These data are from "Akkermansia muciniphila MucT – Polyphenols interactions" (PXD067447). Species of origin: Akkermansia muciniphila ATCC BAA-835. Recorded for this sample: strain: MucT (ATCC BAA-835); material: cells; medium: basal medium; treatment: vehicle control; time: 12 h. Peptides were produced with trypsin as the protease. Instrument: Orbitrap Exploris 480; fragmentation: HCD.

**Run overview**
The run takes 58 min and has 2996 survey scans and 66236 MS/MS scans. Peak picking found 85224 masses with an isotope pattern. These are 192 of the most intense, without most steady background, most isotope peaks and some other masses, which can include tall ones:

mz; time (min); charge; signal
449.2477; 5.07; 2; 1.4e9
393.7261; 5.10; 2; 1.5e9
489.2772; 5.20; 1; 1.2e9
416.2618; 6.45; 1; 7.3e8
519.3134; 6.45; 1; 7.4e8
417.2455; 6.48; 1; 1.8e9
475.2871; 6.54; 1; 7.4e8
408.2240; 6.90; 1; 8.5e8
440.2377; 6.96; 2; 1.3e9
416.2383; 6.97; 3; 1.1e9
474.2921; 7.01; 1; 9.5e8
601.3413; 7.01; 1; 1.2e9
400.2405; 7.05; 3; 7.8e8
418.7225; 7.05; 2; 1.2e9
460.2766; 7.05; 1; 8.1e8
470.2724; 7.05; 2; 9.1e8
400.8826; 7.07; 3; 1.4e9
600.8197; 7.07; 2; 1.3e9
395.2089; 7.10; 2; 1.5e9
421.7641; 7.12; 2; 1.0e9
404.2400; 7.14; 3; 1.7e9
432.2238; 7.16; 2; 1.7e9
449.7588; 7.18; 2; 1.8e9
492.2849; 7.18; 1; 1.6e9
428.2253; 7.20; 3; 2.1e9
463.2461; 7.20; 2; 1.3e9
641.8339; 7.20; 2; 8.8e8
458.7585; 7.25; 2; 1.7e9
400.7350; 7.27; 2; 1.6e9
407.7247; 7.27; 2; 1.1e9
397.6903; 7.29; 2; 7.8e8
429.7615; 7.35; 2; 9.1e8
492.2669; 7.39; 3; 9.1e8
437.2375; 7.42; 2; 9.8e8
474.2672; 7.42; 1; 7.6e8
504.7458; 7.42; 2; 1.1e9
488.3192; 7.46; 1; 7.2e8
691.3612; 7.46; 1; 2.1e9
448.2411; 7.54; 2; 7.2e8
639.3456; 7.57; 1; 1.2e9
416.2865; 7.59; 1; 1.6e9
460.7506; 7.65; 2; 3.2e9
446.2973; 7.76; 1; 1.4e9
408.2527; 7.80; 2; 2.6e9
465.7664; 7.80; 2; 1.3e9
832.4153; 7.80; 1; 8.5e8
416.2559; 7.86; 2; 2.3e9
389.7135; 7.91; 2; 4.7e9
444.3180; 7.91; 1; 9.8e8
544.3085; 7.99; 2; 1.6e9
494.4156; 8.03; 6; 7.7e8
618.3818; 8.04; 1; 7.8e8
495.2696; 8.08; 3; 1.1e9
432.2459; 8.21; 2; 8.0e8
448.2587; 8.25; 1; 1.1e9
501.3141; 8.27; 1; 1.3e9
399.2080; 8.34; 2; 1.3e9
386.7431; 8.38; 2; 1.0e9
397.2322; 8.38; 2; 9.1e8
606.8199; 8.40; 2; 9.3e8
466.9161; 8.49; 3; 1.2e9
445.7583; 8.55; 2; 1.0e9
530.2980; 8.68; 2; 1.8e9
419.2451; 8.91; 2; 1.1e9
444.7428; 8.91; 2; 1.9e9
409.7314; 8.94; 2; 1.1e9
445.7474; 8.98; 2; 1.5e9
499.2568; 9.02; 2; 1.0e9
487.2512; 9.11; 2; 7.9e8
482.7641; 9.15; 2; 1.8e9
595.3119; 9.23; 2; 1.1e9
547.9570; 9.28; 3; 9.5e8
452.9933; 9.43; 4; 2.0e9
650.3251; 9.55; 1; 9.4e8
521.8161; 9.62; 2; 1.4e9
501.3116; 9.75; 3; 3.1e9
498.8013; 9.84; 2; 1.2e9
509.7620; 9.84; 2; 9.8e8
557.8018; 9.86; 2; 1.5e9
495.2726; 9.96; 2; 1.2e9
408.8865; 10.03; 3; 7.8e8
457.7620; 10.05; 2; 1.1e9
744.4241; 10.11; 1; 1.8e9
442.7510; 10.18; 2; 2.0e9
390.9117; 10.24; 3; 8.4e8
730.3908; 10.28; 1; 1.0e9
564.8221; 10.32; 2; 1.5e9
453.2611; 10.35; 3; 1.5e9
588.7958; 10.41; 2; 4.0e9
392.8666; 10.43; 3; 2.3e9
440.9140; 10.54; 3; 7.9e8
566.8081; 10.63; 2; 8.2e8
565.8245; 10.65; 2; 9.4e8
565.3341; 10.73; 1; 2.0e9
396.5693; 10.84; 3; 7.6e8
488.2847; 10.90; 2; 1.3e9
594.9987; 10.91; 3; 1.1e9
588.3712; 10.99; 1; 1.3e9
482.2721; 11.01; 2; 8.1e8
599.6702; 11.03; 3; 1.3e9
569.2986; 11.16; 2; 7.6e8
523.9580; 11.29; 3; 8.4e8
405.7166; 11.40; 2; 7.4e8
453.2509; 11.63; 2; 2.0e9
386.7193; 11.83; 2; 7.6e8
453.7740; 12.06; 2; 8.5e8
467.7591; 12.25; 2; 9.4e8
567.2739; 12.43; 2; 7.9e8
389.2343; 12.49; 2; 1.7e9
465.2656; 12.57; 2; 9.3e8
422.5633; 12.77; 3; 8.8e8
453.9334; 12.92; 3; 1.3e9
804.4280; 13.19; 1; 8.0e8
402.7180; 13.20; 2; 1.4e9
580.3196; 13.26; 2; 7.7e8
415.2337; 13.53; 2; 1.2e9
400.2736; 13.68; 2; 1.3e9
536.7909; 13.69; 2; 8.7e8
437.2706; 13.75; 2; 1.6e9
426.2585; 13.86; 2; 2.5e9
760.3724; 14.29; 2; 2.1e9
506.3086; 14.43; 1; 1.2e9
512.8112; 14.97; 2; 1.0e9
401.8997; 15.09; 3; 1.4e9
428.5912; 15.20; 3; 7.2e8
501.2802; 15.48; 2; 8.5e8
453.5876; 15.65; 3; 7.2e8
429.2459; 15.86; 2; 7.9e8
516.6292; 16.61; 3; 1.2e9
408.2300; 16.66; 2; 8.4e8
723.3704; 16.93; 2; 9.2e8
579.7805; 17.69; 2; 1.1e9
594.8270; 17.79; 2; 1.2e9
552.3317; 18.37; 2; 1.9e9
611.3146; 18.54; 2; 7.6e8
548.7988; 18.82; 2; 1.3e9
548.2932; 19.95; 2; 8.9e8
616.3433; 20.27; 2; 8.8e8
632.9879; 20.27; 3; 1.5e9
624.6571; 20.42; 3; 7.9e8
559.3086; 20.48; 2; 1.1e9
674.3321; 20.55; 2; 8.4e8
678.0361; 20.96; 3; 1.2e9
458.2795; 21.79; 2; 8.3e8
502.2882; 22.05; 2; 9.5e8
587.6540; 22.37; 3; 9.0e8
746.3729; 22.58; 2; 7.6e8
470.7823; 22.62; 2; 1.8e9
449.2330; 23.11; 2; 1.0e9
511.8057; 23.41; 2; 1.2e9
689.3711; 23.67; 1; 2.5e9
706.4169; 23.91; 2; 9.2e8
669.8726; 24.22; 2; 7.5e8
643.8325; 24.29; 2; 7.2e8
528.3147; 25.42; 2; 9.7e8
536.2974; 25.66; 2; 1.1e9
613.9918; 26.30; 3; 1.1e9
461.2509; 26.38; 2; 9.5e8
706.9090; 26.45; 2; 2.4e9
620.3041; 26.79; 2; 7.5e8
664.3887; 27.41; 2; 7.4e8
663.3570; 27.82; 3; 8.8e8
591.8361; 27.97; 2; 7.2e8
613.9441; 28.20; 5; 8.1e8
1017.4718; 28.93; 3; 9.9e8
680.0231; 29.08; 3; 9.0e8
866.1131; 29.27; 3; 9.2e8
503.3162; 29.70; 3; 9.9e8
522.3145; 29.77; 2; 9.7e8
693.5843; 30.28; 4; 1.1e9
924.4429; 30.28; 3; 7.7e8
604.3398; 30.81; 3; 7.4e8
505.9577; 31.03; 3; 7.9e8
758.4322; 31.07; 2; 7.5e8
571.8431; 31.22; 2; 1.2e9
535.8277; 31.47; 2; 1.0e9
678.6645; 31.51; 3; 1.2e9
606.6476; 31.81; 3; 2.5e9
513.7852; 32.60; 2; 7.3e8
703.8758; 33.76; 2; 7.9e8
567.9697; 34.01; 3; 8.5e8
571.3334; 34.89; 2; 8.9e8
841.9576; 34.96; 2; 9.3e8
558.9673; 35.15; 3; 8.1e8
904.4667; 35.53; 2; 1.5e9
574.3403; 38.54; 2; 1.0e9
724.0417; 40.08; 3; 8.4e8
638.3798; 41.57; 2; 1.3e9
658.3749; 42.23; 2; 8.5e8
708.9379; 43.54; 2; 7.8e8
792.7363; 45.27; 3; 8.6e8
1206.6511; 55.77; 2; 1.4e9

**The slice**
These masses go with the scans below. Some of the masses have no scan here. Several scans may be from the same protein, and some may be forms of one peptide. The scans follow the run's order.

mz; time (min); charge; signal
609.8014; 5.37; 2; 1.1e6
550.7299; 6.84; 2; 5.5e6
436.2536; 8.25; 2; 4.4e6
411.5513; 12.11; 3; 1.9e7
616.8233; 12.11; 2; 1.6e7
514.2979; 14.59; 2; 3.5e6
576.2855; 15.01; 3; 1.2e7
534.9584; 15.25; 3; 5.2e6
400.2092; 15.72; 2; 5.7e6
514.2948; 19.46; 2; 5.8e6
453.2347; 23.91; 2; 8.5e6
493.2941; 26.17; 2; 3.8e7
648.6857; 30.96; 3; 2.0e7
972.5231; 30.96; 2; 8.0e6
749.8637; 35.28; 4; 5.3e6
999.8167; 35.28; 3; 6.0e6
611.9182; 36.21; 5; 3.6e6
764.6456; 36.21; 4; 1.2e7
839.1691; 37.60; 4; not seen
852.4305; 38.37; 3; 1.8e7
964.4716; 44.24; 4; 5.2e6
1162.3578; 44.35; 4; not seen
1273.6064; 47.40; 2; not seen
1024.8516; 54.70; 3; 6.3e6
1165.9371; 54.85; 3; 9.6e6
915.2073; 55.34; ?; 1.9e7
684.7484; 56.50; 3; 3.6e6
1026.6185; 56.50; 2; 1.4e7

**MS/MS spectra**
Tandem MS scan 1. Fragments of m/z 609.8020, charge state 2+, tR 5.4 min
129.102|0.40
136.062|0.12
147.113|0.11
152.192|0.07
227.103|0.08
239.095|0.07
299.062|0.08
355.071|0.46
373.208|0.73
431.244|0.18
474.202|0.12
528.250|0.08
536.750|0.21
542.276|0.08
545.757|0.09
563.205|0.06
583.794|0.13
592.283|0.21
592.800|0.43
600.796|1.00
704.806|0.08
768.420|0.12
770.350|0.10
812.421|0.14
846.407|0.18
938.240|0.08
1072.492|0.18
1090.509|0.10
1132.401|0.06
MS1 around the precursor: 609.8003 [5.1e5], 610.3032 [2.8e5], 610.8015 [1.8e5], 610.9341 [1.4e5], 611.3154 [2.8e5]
Best candidate: no peptide assigned

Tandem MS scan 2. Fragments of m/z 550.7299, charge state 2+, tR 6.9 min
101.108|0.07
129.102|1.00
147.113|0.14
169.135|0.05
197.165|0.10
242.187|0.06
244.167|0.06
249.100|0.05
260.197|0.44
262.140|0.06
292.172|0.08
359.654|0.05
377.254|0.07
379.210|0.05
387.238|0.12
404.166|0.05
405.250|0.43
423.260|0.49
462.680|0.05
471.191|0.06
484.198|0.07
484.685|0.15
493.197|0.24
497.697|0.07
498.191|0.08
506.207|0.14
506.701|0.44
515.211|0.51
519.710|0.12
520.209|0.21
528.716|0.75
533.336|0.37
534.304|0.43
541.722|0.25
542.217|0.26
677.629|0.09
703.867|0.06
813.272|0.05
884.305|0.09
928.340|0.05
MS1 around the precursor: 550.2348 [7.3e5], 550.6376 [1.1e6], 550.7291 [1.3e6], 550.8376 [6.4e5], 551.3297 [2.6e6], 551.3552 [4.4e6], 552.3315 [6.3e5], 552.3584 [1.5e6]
Best candidate: no peptide assigned

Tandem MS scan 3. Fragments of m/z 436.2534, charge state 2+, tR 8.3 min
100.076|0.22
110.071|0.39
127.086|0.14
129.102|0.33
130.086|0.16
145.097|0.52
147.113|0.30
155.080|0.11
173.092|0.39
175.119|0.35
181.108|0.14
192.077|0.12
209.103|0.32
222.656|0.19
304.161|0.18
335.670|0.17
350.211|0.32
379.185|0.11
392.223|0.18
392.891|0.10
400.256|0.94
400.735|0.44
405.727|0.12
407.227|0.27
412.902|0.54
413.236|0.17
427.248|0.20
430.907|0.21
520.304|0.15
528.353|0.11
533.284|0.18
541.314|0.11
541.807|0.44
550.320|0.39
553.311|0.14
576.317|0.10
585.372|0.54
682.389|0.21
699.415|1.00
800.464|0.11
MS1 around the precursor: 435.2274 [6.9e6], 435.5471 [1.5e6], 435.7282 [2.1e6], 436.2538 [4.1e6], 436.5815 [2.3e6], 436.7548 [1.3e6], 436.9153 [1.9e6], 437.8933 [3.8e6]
Best candidate: unidentified

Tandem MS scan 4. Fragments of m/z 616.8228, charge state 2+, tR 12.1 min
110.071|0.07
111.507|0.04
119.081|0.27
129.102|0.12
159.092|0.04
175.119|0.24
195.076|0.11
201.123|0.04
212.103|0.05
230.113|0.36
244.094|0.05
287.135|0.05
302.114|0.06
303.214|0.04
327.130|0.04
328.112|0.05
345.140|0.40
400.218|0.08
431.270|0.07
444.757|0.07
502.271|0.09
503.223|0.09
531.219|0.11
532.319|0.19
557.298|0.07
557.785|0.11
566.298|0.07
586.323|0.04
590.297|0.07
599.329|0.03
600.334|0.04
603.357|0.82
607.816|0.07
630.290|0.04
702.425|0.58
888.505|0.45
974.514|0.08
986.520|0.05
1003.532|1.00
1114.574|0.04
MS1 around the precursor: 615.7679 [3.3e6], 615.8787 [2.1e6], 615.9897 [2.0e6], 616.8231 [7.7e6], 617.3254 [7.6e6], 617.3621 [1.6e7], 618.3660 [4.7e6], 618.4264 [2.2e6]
Best candidate: TQDWVATQKR - 99%
Fragment annotation: {"imm. W": 159.09, "y1+": 175.12, "b2-H2O+": 212.10, "b2+": 230.11, "internal QD": 244.09, "internal DW": 302.11, "y2+": 303.21, "b3-H2O+": 327.13, "b3-NH3+": 328.11, "b3+": 345.14, "internal VATQ": 400.22, "y3+": 431.27, "y7++": 444.76, "y8++": 502.27, "a4+": 503.22, "b4+": 531.22, "y4+": 532.32, "y9-H2O++": 557.30, "y9-NH3++": 557.79, "y9++": 566.30, "y5+": 603.36, "precursor-H2O++": 607.82, "b5+": 630.29, "y6+": 702.43, "y7+": 888.51, "y8+": 1003.53}

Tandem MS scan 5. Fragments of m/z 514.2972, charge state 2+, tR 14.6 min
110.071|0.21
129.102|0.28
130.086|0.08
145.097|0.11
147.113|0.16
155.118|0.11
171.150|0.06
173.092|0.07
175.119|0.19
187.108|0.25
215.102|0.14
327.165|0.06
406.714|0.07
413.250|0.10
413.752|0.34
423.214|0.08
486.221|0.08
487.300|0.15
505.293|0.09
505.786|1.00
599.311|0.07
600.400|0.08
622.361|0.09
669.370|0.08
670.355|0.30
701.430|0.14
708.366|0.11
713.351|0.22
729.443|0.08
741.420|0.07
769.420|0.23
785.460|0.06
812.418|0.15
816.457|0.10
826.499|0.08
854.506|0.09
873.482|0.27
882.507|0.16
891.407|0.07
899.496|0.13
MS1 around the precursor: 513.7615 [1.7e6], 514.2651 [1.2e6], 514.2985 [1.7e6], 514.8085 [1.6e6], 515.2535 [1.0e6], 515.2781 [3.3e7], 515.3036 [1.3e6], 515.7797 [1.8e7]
Best candidate: not identified

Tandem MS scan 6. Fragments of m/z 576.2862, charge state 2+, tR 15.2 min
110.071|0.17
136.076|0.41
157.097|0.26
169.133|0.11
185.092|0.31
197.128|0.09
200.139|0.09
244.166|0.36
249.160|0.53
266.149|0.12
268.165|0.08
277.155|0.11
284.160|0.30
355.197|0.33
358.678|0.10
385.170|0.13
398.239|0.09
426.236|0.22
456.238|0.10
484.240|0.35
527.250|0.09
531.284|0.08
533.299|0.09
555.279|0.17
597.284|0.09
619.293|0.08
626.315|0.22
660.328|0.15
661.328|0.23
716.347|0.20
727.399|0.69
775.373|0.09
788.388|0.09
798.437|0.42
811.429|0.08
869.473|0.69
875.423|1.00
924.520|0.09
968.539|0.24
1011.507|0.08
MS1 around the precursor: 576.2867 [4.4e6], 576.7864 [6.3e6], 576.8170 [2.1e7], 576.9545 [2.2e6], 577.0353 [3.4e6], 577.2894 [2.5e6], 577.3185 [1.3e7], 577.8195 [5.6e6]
Best candidate: YISQEELNR - 90%
Fragment annotation: {"imm. Y": 136.08, "a2+": 249.16, "y4++": 266.15, "b2+": 277.16, "y4+": 531.28, "y5+": 660.33, "y6+": 788.39, "y7+": 875.42}
Probably co-isolated: SPVAAPESAVPK (2+), giving b2+ 185.09, y2+ 244.17, b3+ 284.16, b4+ 355.20, b5+ 426.24, y7+ 727.40, y8+ 798.44, y9+ 869.47, y10+ 968.54

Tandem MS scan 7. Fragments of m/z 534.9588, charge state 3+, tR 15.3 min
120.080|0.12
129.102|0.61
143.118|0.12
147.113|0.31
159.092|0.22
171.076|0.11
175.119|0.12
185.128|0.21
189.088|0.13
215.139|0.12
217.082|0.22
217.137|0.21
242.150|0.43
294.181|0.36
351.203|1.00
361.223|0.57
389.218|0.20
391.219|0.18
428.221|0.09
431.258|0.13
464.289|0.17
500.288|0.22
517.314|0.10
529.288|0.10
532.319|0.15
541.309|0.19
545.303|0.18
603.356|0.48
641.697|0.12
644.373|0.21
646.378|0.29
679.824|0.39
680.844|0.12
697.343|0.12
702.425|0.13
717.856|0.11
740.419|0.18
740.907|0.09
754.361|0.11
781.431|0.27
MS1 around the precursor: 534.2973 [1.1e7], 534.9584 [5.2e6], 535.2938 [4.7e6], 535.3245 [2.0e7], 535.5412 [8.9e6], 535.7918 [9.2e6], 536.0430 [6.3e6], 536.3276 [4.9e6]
Compared with scan 4, this peptide measures about 370.22 Da heavier. Shared peaks include scan 4's y1+, y4+, y5+ and y6+.
Best candidate: EIKTQDWVATQKR - 90%
Fragment annotation: {"imm. W": 159.09, "y1+": 175.12, "a2+": 215.14, "precursor-NH3+++": 529.29, "y4+": 532.32, "y5+": 603.36, "b6-H2O+": 697.34, "y6+": 702.43}

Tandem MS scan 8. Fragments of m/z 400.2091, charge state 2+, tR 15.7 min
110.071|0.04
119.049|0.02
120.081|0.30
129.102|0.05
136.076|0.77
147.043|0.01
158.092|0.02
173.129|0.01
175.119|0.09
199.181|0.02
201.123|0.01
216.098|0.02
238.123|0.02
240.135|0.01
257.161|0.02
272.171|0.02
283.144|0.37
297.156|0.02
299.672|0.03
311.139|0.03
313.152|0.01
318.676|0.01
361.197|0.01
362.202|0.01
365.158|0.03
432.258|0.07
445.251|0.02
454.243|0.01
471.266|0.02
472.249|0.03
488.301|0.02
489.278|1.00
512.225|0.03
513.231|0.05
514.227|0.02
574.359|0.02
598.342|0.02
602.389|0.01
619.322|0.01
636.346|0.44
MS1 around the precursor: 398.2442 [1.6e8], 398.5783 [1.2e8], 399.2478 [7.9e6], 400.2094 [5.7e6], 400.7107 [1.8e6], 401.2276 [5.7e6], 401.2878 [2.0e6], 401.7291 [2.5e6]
Best candidate: YFGGTVR - 99%
Fragment annotation: {"imm. F": 120.08, "imm. Y": 136.08, "y1-NH3+": 158.09, "internal TV-CO": 173.13, "y1+": 175.12, "internal TV": 201.12, "internal GGT": 216.10, "y2-NH3+": 257.16, "a2+": 283.14, "b2+": 311.14, "y6++": 318.68, "y4+": 432.26, "y5-H2O+": 471.27, "y5-NH3+": 472.25, "y5+": 489.28, "y6-NH3+": 619.32, "y6+": 636.35}

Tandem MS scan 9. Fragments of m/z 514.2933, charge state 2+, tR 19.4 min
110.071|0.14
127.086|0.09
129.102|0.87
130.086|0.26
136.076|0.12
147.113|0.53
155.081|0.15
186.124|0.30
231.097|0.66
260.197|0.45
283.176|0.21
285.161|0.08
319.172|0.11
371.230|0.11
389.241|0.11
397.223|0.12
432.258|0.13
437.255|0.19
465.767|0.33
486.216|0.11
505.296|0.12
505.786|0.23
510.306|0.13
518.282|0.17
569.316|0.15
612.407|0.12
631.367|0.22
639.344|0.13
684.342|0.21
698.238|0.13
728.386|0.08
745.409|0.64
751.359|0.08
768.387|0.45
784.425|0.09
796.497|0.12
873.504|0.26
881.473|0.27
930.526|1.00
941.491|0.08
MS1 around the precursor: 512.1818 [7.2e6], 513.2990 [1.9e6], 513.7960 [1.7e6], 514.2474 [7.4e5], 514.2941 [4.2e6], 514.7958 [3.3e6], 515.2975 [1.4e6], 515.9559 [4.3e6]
Best candidate: KGPCRIPEK - 40%
Fragment annotation: {"y1-H2O+": 129.10, "y1-NH3+": 130.09, "y1+": 147.11, "b2+": 186.12, "b3+": 283.18, "y6+": 745.41, "b8+": 881.47}

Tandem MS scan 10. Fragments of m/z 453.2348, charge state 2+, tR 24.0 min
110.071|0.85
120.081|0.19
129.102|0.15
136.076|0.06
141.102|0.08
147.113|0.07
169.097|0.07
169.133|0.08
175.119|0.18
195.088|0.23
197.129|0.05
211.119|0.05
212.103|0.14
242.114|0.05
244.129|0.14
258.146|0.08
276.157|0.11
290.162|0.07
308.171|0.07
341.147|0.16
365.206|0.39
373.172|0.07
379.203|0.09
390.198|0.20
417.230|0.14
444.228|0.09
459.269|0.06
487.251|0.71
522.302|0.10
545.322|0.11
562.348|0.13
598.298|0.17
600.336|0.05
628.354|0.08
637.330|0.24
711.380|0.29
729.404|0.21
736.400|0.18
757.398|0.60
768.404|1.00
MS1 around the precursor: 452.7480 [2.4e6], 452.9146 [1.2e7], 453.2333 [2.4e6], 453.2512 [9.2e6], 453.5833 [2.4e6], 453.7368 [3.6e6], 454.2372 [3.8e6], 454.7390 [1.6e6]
Best candidate: HGLFFER - 99%
Fragment annotation: {"imm. H": 110.07, "imm. F": 120.08, "y1+": 175.12, "b2+": 195.09, "b3-H2O+": 290.16, "b3+": 308.17, "precursor-H2O++": 444.23, "y4+": 598.30, "y5+": 711.38, "y6+": 768.40}

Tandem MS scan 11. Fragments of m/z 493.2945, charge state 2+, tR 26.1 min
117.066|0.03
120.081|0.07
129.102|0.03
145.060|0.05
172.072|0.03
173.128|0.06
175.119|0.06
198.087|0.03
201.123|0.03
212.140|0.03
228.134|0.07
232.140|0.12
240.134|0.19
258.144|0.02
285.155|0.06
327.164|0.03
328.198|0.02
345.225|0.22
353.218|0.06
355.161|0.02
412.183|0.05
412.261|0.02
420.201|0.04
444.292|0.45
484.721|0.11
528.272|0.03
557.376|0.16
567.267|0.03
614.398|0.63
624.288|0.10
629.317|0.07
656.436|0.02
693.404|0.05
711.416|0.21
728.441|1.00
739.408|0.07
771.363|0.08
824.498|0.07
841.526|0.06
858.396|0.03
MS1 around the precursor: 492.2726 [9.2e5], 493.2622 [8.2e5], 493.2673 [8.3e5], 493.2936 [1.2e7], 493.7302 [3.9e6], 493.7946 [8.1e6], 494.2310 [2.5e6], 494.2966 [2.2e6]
Best candidate: GSINGLVLGR - 99%
Fragment annotation: {"a2+": 117.07, "b2+": 145.06, "internal NG": 172.07, "internal SI-CO": 173.13, "y1+": 175.12, "internal SI": 201.12, "internal IN": 228.13, "y2+": 232.14, "b3-H2O+": 240.13, "b3+": 258.14, "internal ING": 285.16, "y3-NH3+": 328.20, "y3+": 345.23, "b4-NH3+": 355.16, "b5-NH3+": 412.18, "y4+": 444.29, "y5+": 557.38, "y6+": 614.40, "y7-NH3+": 711.42, "y7+": 728.44, "y8-NH3+": 824.50, "y8+": 841.53}
Probably co-isolated: QSFGFMNR (2+), giving y3+ 420.20, y4+ 567.27, y5+ 624.29, y6+ 771.36, y7+ 858.40

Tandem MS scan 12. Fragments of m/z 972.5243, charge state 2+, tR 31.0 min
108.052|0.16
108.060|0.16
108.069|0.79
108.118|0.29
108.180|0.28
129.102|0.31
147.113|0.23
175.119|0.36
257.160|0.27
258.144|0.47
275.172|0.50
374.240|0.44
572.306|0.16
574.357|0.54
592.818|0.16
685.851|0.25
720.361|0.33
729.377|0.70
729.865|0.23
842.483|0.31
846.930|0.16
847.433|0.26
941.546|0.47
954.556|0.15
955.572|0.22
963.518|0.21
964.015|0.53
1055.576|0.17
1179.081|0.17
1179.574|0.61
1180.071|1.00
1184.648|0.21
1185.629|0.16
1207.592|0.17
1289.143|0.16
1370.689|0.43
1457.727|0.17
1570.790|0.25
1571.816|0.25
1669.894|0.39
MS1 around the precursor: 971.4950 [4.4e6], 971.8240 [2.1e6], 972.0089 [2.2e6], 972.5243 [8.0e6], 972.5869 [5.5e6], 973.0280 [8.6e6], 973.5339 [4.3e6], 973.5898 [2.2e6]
Best candidate: VASSRLDIVNEADSLVQK - 99%
Fragment annotation: {"y1-H2O+": 129.10, "y1+": 147.11, "y2-H2O+": 257.16, "b3+": 258.14, "y2+": 275.17, "y3+": 374.24, "y5+": 574.36, "b11++": 592.82, "b13++": 685.85, "b14-H2O++": 720.36, "b7+": 729.38, "b8+": 842.48, "b9+": 941.55, "precursor-H2O++": 963.52, "precursor-NH3++": 964.02, "b10+": 1055.58, "b11+": 1184.65, "b13+": 1370.69, "b14+": 1457.73, "b15+": 1570.79, "b16+": 1669.89}

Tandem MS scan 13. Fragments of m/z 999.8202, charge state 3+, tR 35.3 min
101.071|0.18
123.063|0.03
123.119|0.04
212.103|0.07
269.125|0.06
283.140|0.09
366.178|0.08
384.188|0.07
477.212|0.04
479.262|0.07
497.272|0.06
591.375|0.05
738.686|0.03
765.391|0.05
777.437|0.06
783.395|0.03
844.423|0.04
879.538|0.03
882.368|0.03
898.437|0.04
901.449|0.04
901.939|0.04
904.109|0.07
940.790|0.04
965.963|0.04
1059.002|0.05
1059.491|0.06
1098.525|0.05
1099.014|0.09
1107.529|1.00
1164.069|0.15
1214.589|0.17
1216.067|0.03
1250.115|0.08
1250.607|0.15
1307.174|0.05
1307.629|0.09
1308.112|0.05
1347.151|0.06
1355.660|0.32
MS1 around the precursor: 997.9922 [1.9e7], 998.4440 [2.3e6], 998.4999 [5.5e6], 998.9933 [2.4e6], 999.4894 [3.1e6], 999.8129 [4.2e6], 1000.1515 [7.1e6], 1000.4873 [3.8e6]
Best candidate: ASQPNATLPGEENPEFHVWDADRIFR via the M+1 peak - 90%
Fragment annotation: {"imm. Q": 101.07, "internal PN": 212.10, "b3-H2O+": 269.13, "internal PNA": 283.14, "b4-H2O+": 366.18, "b4+": 384.19, "internal PNATL": 497.27, "y4+": 591.38, "b8-H2O+": 765.39, "y6+": 777.44, "b8+": 783.40, "y13++": 844.42, "y14++": 901.45, "y23+++": 904.11, "y15++": 965.96, "y17++": 1059.00, "y18-H2O++": 1098.53, "y18-NH3++": 1099.01, "y18++": 1107.53, "y19++": 1164.07, "y20++": 1214.59, "y21++": 1250.12, "y21++ isotope": 1250.61, "y23-NH3++": 1347.15, "y23++": 1355.66}

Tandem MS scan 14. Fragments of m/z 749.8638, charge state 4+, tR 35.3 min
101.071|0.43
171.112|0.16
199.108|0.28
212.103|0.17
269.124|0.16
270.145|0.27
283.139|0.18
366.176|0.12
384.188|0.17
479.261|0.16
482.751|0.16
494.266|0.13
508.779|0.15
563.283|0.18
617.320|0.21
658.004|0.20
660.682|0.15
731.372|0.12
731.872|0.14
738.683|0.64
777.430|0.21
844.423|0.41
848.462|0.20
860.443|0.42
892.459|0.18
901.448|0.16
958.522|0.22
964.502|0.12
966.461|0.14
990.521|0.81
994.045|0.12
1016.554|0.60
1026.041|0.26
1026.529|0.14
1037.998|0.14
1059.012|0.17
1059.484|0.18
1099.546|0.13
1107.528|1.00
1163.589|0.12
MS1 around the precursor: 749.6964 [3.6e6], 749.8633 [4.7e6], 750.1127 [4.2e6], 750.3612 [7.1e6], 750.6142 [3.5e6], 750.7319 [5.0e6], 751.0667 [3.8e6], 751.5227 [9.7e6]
Best candidate: ASQPNATLPGEENPEFHVWDADRIFR - 90%
Fragment annotation: {"imm. Q": 101.07, "b3-H2O+": 269.12, "internal PNA": 283.14, "b4-H2O+": 366.18, "b4+": 384.19, "y13+++": 563.28, "y11++": 731.37, "y11++ isotope": 731.87, "y18+++": 738.68, "y6+": 777.43, "y13++": 844.42, "y7+": 892.46, "y14++": 901.45, "y17++": 1059.01, "y18++": 1107.53}
Probably co-isolated: TPAPVAALHEVM(+15.99)PAAFNELVR (3+), giving b2+ 199.11, b3+ 270.15, y7+ 848.46, y9+ 1016.55, y10+ 1163.59

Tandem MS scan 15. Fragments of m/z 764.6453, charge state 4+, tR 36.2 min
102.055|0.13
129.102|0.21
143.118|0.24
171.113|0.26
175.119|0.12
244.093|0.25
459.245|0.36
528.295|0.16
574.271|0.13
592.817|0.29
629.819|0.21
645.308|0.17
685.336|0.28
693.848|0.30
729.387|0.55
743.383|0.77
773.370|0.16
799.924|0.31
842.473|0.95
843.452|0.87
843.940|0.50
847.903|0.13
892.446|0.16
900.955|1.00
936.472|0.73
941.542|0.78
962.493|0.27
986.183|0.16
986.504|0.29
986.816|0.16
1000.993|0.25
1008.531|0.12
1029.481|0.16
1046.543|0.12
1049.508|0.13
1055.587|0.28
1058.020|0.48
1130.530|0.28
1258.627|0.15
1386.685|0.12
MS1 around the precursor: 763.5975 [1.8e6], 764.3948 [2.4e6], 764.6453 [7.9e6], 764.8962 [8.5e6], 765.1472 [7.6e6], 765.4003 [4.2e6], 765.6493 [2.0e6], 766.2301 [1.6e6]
Against scan 12, this peptide measures about 1111.52 Da heavier. Shared peaks include that scan's b7+, b8+, b9+, b10+ and b11++. Moved by the same mass: that scan's y1+ to 1258.63 (y10+ here), y2+ to 1386.69 (y11+ here).
Best candidate: VASSRLDIVNEADSLVQKTQQQADHFR - 99%
Fragment annotation: {"imm. E": 102.06, "a2+": 143.12, "b2+": 171.11, "y1+": 175.12, "internal NE": 244.09, "y3+": 459.25, "b10++": 528.30, "y4+": 574.27, "b11++": 592.82, "y10++": 629.82, "y5+": 645.31, "y11-NH3++": 685.34, "y11++": 693.85, "b7+": 729.39, "y12++": 743.38, "y6+": 773.37, "y13++": 799.92, "b8+": 842.47, "y15-NH3++": 892.45, "y15++": 900.96, "y16++": 936.47, "b9+": 941.54, "y25+++": 962.49, "y17++": 1000.99, "y8+": 1029.48, "y18-NH3++": 1049.51, "b10+": 1055.59, "y18++": 1058.02, "y9+": 1130.53, "y10+": 1258.63, "y11+": 1386.69}

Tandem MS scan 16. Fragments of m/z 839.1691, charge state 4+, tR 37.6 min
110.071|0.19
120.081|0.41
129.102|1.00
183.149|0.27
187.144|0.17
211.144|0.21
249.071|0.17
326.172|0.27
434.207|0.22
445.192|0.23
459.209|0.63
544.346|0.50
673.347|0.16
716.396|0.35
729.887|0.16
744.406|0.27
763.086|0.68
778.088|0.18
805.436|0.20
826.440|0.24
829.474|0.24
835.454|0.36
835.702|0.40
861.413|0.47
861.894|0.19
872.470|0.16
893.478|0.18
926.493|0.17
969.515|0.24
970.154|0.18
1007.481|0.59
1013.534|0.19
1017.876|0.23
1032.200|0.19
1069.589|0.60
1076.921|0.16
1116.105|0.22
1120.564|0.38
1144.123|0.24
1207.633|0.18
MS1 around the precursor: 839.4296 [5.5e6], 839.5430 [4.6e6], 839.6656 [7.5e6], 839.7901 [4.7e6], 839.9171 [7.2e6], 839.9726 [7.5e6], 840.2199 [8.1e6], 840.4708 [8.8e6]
Best candidate: none found

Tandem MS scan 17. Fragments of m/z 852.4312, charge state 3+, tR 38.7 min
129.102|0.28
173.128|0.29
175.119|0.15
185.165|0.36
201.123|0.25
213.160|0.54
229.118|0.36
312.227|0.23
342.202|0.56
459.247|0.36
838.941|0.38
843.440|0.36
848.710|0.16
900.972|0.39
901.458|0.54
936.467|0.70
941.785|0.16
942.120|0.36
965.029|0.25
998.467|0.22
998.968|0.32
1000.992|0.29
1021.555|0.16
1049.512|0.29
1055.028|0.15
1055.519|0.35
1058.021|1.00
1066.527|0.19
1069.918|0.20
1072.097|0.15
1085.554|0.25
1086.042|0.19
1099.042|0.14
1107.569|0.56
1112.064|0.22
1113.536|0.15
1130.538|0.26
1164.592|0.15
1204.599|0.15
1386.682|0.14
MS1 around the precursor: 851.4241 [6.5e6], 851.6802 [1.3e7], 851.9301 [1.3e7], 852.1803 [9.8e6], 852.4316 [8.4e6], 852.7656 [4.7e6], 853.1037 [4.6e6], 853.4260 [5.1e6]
Compared with scan 15, the neutral mass is about 500.28 Da lighter. Recurring here: that scan's y1+, y3+, y9+, y11+, y16++, y17++ and y18++. Shifted by that mass: scan 15's b8+ to 342.20 (b3+ here).
Best candidate: LDIVNEADSLVQKTQQQADHFR - 90%
Fragment annotation: {"y1+": 175.12, "internal IV-CO": 185.17, "a2+": 201.12, "internal IV": 213.16, "b2+": 229.12, "b3+": 342.20, "y3+": 459.25, "y14++": 843.44, "y16++": 936.47, "y17++": 1000.99, "y18-NH3++": 1049.51, "y18++": 1058.02, "y19-NH3++": 1099.04, "y9+": 1130.54, "y11+": 1386.68}

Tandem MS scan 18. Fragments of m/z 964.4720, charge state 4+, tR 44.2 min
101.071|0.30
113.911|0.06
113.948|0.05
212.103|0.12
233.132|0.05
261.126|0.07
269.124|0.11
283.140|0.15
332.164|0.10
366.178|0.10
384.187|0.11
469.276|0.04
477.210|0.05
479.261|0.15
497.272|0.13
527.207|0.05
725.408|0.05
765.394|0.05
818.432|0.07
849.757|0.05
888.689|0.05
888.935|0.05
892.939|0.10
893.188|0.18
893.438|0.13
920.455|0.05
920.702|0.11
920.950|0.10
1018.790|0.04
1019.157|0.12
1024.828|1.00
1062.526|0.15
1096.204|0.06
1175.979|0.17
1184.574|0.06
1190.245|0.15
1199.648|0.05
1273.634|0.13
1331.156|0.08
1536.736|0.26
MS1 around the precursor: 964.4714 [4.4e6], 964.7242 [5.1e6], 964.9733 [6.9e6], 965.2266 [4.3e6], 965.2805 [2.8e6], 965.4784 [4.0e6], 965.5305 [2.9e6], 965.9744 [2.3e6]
Against scan 14, the neutral mass is about 858.43 Da heavier. Recurring here: that scan's b4+. Moved by the same mass, divided by the ion's charge: scan 14's y13++ to 1273.63 (y21++ here), y18++ to 1536.74 (y26++ here), y18+++ to 1024.83 (y26+++ here).
Best candidate: ASQPNATLPGEENPEFHVWDADRIFRQLSECAVK - 60%
Fragment annotation: {"imm. Q": 101.07, "internal PN": 212.10, "b3-H2O+": 269.12, "internal PNA": 283.14, "b4-H2O+": 366.18, "b4+": 384.19, "internal PNATL": 497.27, "internal PGEEN": 527.21, "y12++": 725.41, "b8-H2O+": 765.39, "y14++": 818.43, "y31++++": 892.94, "y31++++ isotope": 893.19, "y31++++ 2nd isotope": 893.44, "b10-NH3+": 920.46, "y26+++": 1024.83, "y27+++": 1062.53, "y28+++": 1096.20, "y31+++": 1190.25, "y21++": 1273.63, "y26++": 1536.74}

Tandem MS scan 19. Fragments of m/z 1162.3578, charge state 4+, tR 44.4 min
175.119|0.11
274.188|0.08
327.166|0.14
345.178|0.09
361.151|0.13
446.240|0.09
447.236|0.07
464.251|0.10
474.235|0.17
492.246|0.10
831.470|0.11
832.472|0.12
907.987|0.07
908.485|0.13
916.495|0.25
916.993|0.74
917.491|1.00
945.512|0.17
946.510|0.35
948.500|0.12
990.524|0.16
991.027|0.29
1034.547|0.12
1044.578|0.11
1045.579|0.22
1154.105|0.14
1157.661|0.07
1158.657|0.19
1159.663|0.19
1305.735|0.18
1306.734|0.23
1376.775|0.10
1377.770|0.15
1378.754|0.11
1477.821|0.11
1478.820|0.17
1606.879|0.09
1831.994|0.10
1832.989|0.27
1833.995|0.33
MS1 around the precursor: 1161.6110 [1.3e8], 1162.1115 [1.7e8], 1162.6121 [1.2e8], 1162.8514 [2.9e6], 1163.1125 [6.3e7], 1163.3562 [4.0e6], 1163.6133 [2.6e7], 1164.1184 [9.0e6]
Best candidate: not identified
A peptide near this m/z would explain some peaks: SGISFPEGATAFLVNGNSSLVVR (2+), giving y1+ 175.12, y2+ 274.19, b4+ 345.18, b5+ 492.25, y8+ 831.47, y9+ 945.51, y10+ 1044.58, y11+ 1157.66

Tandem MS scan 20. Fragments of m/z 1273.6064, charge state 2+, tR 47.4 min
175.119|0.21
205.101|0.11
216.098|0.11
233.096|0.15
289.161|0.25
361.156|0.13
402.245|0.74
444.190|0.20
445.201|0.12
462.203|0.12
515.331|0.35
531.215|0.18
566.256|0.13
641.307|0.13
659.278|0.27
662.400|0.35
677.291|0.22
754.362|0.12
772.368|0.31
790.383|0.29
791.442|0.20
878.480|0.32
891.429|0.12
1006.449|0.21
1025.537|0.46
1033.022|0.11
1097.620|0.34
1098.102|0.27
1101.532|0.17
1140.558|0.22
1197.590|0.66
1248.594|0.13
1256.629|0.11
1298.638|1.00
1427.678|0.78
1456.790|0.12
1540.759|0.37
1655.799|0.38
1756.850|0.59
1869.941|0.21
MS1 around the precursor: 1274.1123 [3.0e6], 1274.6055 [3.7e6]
Best candidate: TMAGTSQLTDLETGDFSEFILNR - 99%
Fragment annotation: {"y1+": 175.12, "a2+": 205.10, "internal SQ": 216.10, "b2+": 233.10, "y2+": 289.16, "b4+": 361.16, "y3+": 402.25, "b5-H2O+": 444.19, "b5+": 462.20, "y4+": 515.33, "b6-H2O+": 531.22, "y11-NH3++": 641.31, "b7-H2O+": 659.28, "y5+": 662.40, "b7+": 677.29, "b8-H2O+": 772.37, "b8+": 790.38, "y6+": 791.44, "y7+": 878.48, "b9+": 891.43, "b10+": 1006.45, "y8+": 1025.54, "b11-H2O+": 1101.53, "y9+": 1140.56, "y10+": 1197.59, "b12+": 1248.59, "y11+": 1298.64, "y12+": 1427.68, "y13+": 1540.76, "y14+": 1655.80, "y15+": 1756.85, "y16+": 1869.94}

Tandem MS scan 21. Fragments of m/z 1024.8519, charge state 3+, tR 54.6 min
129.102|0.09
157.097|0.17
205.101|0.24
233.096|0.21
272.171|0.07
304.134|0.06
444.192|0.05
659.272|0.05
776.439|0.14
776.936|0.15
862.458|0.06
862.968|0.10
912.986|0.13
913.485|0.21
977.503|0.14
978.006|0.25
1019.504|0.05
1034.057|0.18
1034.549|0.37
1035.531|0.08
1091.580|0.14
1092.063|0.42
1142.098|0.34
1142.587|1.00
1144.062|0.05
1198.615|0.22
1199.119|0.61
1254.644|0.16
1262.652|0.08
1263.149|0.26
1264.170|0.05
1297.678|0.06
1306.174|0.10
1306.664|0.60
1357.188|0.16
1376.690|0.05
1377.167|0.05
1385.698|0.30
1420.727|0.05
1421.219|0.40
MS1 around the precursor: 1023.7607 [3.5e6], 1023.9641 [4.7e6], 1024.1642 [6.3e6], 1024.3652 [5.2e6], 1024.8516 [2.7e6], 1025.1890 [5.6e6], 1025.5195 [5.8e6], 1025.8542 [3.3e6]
Best candidate: TMAGTSQLTDLETGDFSEFILNRLGLSR - 90%
Fragment annotation: {"a2+": 205.10, "b2+": 233.10, "b3+": 304.13, "b5-H2O+": 444.19, "b7-H2O+": 659.27, "y13++": 776.44, "y13++ isotope": 776.94, "y15++": 862.46, "y15++ isotope": 862.97, "y16++": 912.99, "y16++ isotope": 913.49, "y17++": 977.50, "y17++ isotope": 978.01, "y18++": 1034.06, "y18++ isotope": 1034.55, "y19++": 1091.58, "y20++": 1142.10, "y21++": 1198.62, "y21++ isotope": 1199.12, "y22++": 1262.65, "y23-NH3++": 1297.68, "y23++": 1306.17, "y25-NH3++": 1376.69, "y26++": 1420.73}

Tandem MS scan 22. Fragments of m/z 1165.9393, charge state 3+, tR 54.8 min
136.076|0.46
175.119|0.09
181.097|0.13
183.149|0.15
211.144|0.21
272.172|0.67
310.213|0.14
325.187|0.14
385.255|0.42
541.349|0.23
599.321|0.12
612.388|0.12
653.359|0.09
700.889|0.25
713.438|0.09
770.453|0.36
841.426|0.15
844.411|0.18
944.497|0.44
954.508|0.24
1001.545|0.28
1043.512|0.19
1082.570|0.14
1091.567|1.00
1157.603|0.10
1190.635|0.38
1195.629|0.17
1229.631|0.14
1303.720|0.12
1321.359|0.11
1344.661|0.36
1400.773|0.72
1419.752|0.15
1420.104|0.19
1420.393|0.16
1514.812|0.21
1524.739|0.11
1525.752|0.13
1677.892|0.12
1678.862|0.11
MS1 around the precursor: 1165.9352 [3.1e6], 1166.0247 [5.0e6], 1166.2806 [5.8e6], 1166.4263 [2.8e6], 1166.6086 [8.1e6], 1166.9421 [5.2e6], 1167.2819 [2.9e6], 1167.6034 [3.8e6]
Best candidate: no peptide assigned

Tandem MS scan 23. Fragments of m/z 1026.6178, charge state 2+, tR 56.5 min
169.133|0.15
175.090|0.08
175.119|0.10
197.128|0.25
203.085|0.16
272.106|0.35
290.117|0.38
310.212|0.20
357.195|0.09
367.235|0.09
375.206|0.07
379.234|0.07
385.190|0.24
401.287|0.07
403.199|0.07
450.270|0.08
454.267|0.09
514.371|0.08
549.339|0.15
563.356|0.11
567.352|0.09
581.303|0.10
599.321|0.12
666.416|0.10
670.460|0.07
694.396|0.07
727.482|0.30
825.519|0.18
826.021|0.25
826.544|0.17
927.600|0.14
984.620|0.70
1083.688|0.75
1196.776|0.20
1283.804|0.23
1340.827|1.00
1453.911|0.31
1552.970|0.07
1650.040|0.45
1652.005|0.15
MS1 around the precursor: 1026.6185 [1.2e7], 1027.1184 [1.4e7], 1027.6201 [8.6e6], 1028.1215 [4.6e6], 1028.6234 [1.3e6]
Best candidate: AMSLPVIGSIVGTVGGVLLIR - 99%
Fragment annotation: {"internal PV-CO": 169.13, "a2+": 175.09, "y1+": 175.12, "internal PV": 197.13, "b2+": 203.09, "b3-H2O+": 272.11, "b3+": 290.12, "internal LPV": 310.21, "internal PVIG": 367.24, "a4+": 375.21, "b4-H2O+": 385.19, "y3+": 401.29, "b4+": 403.20, "internal PVIGS": 454.27, "y4+": 514.37, "internal PVIGSI": 567.35, "b6+": 599.32, "y6+": 670.46, "b7-H2O+": 694.40, "y7+": 727.48, "y17++": 825.52, "y17++ isotope": 826.02, "y8+": 826.54, "y9+": 927.60, "y10+": 984.62, "y11+": 1083.69, "y12+": 1196.78, "y13+": 1283.80, "y14+": 1340.83, "y15+": 1453.91, "y16+": 1552.97, "y17+": 1650.04}

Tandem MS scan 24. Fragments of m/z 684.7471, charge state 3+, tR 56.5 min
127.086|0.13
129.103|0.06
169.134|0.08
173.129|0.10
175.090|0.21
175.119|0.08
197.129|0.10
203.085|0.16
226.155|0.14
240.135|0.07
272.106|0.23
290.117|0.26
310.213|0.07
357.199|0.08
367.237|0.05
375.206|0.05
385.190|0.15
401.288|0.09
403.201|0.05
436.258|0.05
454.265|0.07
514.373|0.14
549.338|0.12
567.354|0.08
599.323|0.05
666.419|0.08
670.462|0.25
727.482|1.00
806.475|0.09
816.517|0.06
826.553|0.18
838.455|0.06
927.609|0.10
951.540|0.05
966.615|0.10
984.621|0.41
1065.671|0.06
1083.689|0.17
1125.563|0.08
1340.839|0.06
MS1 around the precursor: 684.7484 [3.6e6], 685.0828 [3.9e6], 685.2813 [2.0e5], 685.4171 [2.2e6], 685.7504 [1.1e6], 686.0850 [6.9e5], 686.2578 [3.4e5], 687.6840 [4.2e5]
Same neutral mass as scan 23, in a different charge state and at about the same time. Recurring here: scan 23's y3+, y4+, y6+, y7+, y8+, y10+, y11+ and y14+.
Best candidate: AMSLPVIGSIVGTVGGVLLIR - 99%
Fragment annotation: {"internal PV-CO": 169.13, "a2+": 175.09, "y1+": 175.12, "internal PV": 197.13, "b2+": 203.09, "b3-H2O+": 272.11, "b3+": 290.12, "internal LPV": 310.21, "internal PVIG": 367.24, "a4+": 375.21, "b4-H2O+": 385.19, "y3+": 401.29, "b4+": 403.20, "internal PVIGS": 454.27, "y4+": 514.37, "internal PVIGSI": 567.35, "b6+": 599.32, "y6+": 670.46, "y7+": 727.48, "y17-H2O++": 816.52, "y8+": 826.55, "b9-H2O+": 838.46, "b10-H2O+": 951.54, "y10-H2O+": 966.62, "y10+": 984.62, "y11-H2O+": 1065.67, "y11+": 1083.69, "y14+": 1340.84}

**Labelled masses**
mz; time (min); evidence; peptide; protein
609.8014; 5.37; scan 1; unknown; -
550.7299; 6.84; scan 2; unknown; -
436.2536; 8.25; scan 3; unknown; -
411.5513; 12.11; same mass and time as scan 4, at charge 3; TQDWVATQKR; Ribosomal L11 methyltransferase (B2ULZ5)
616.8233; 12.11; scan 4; TQDWVATQKR; Ribosomal L11 methyltransferase (B2ULZ5)
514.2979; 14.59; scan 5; unknown; -
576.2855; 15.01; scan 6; YISQEELNR; fucK
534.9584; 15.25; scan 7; EIKTQDWVATQKR; Ribosomal L11 methyltransferase (B2ULZ5)
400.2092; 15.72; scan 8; YFGGTVR; Ribosomal L11 methyltransferase (B2ULZ5)
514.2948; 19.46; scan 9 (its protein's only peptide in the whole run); KGPCRIPEK (only a guess); Uncharacterized protein (A0AAX0WP04), if the peptide is right (rests on one peptide)
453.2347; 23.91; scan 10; HGLFFER; Ribosomal L11 methyltransferase (B2ULZ5)
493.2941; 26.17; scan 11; GSINGLVLGR; fucK
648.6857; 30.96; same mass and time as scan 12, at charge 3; VASSRLDIVNEADSLVQK; Uncharacterized protein (B2ULW4)
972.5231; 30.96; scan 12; VASSRLDIVNEADSLVQK; Uncharacterized protein (B2ULW4)
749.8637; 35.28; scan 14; ASQPNATLPGEENPEFHVWDADRIFR; fucK
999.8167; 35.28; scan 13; ASQPNATLPGEENPEFHVWDADRIFR via the M+1 peak; fucK
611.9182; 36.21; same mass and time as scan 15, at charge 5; VASSRLDIVNEADSLVQKTQQQADHFR; Uncharacterized protein (B2ULW4)
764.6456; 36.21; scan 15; VASSRLDIVNEADSLVQKTQQQADHFR; Uncharacterized protein (B2ULW4)
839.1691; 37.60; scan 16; unknown; -
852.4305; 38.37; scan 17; LDIVNEADSLVQKTQQQADHFR; Uncharacterized protein (B2ULW4)
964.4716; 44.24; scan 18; ASQPNATLPGEENPEFHVWDADRIFRQLSECAVK (uncertain); fucK, if the peptide is right
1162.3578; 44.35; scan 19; unknown; -
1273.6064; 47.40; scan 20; TMAGTSQLTDLETGDFSEFILNR; fucK
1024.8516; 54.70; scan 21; TMAGTSQLTDLETGDFSEFILNRLGLSR; fucK
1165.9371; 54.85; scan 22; unknown; -
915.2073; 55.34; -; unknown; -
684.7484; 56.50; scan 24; AMSLPVIGSIVGTVGGVLLIR; Uncharacterized protein (B2ULW4)
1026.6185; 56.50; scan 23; AMSLPVIGSIVGTVGGVLLIR; Uncharacterized protein (B2ULW4)

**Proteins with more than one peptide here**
- Scans 4, 7, 8 and 10: 4 peptides of Ribosomal L11 methyltransferase (Amuc_1619, B2ULZ5). These scans cover residues 56-75 and 264-270 of its 286 residues.
- Scans 6, 11, 13, 14, 20 and 21: 5 peptides of L-fuculokinase (fucK, B2UN37). These scans cover residues 28-53, 114-122, 174-201 and 351-360 of its 474 residues. Scan 18 may belong here too.
- Scans 12, 15, 17, 23 and 24: 4 peptides of Uncharacterized protein (Amuc_0164, B2ULW4). These scans cover residues 3-29 and 35-55 of its 114 residues.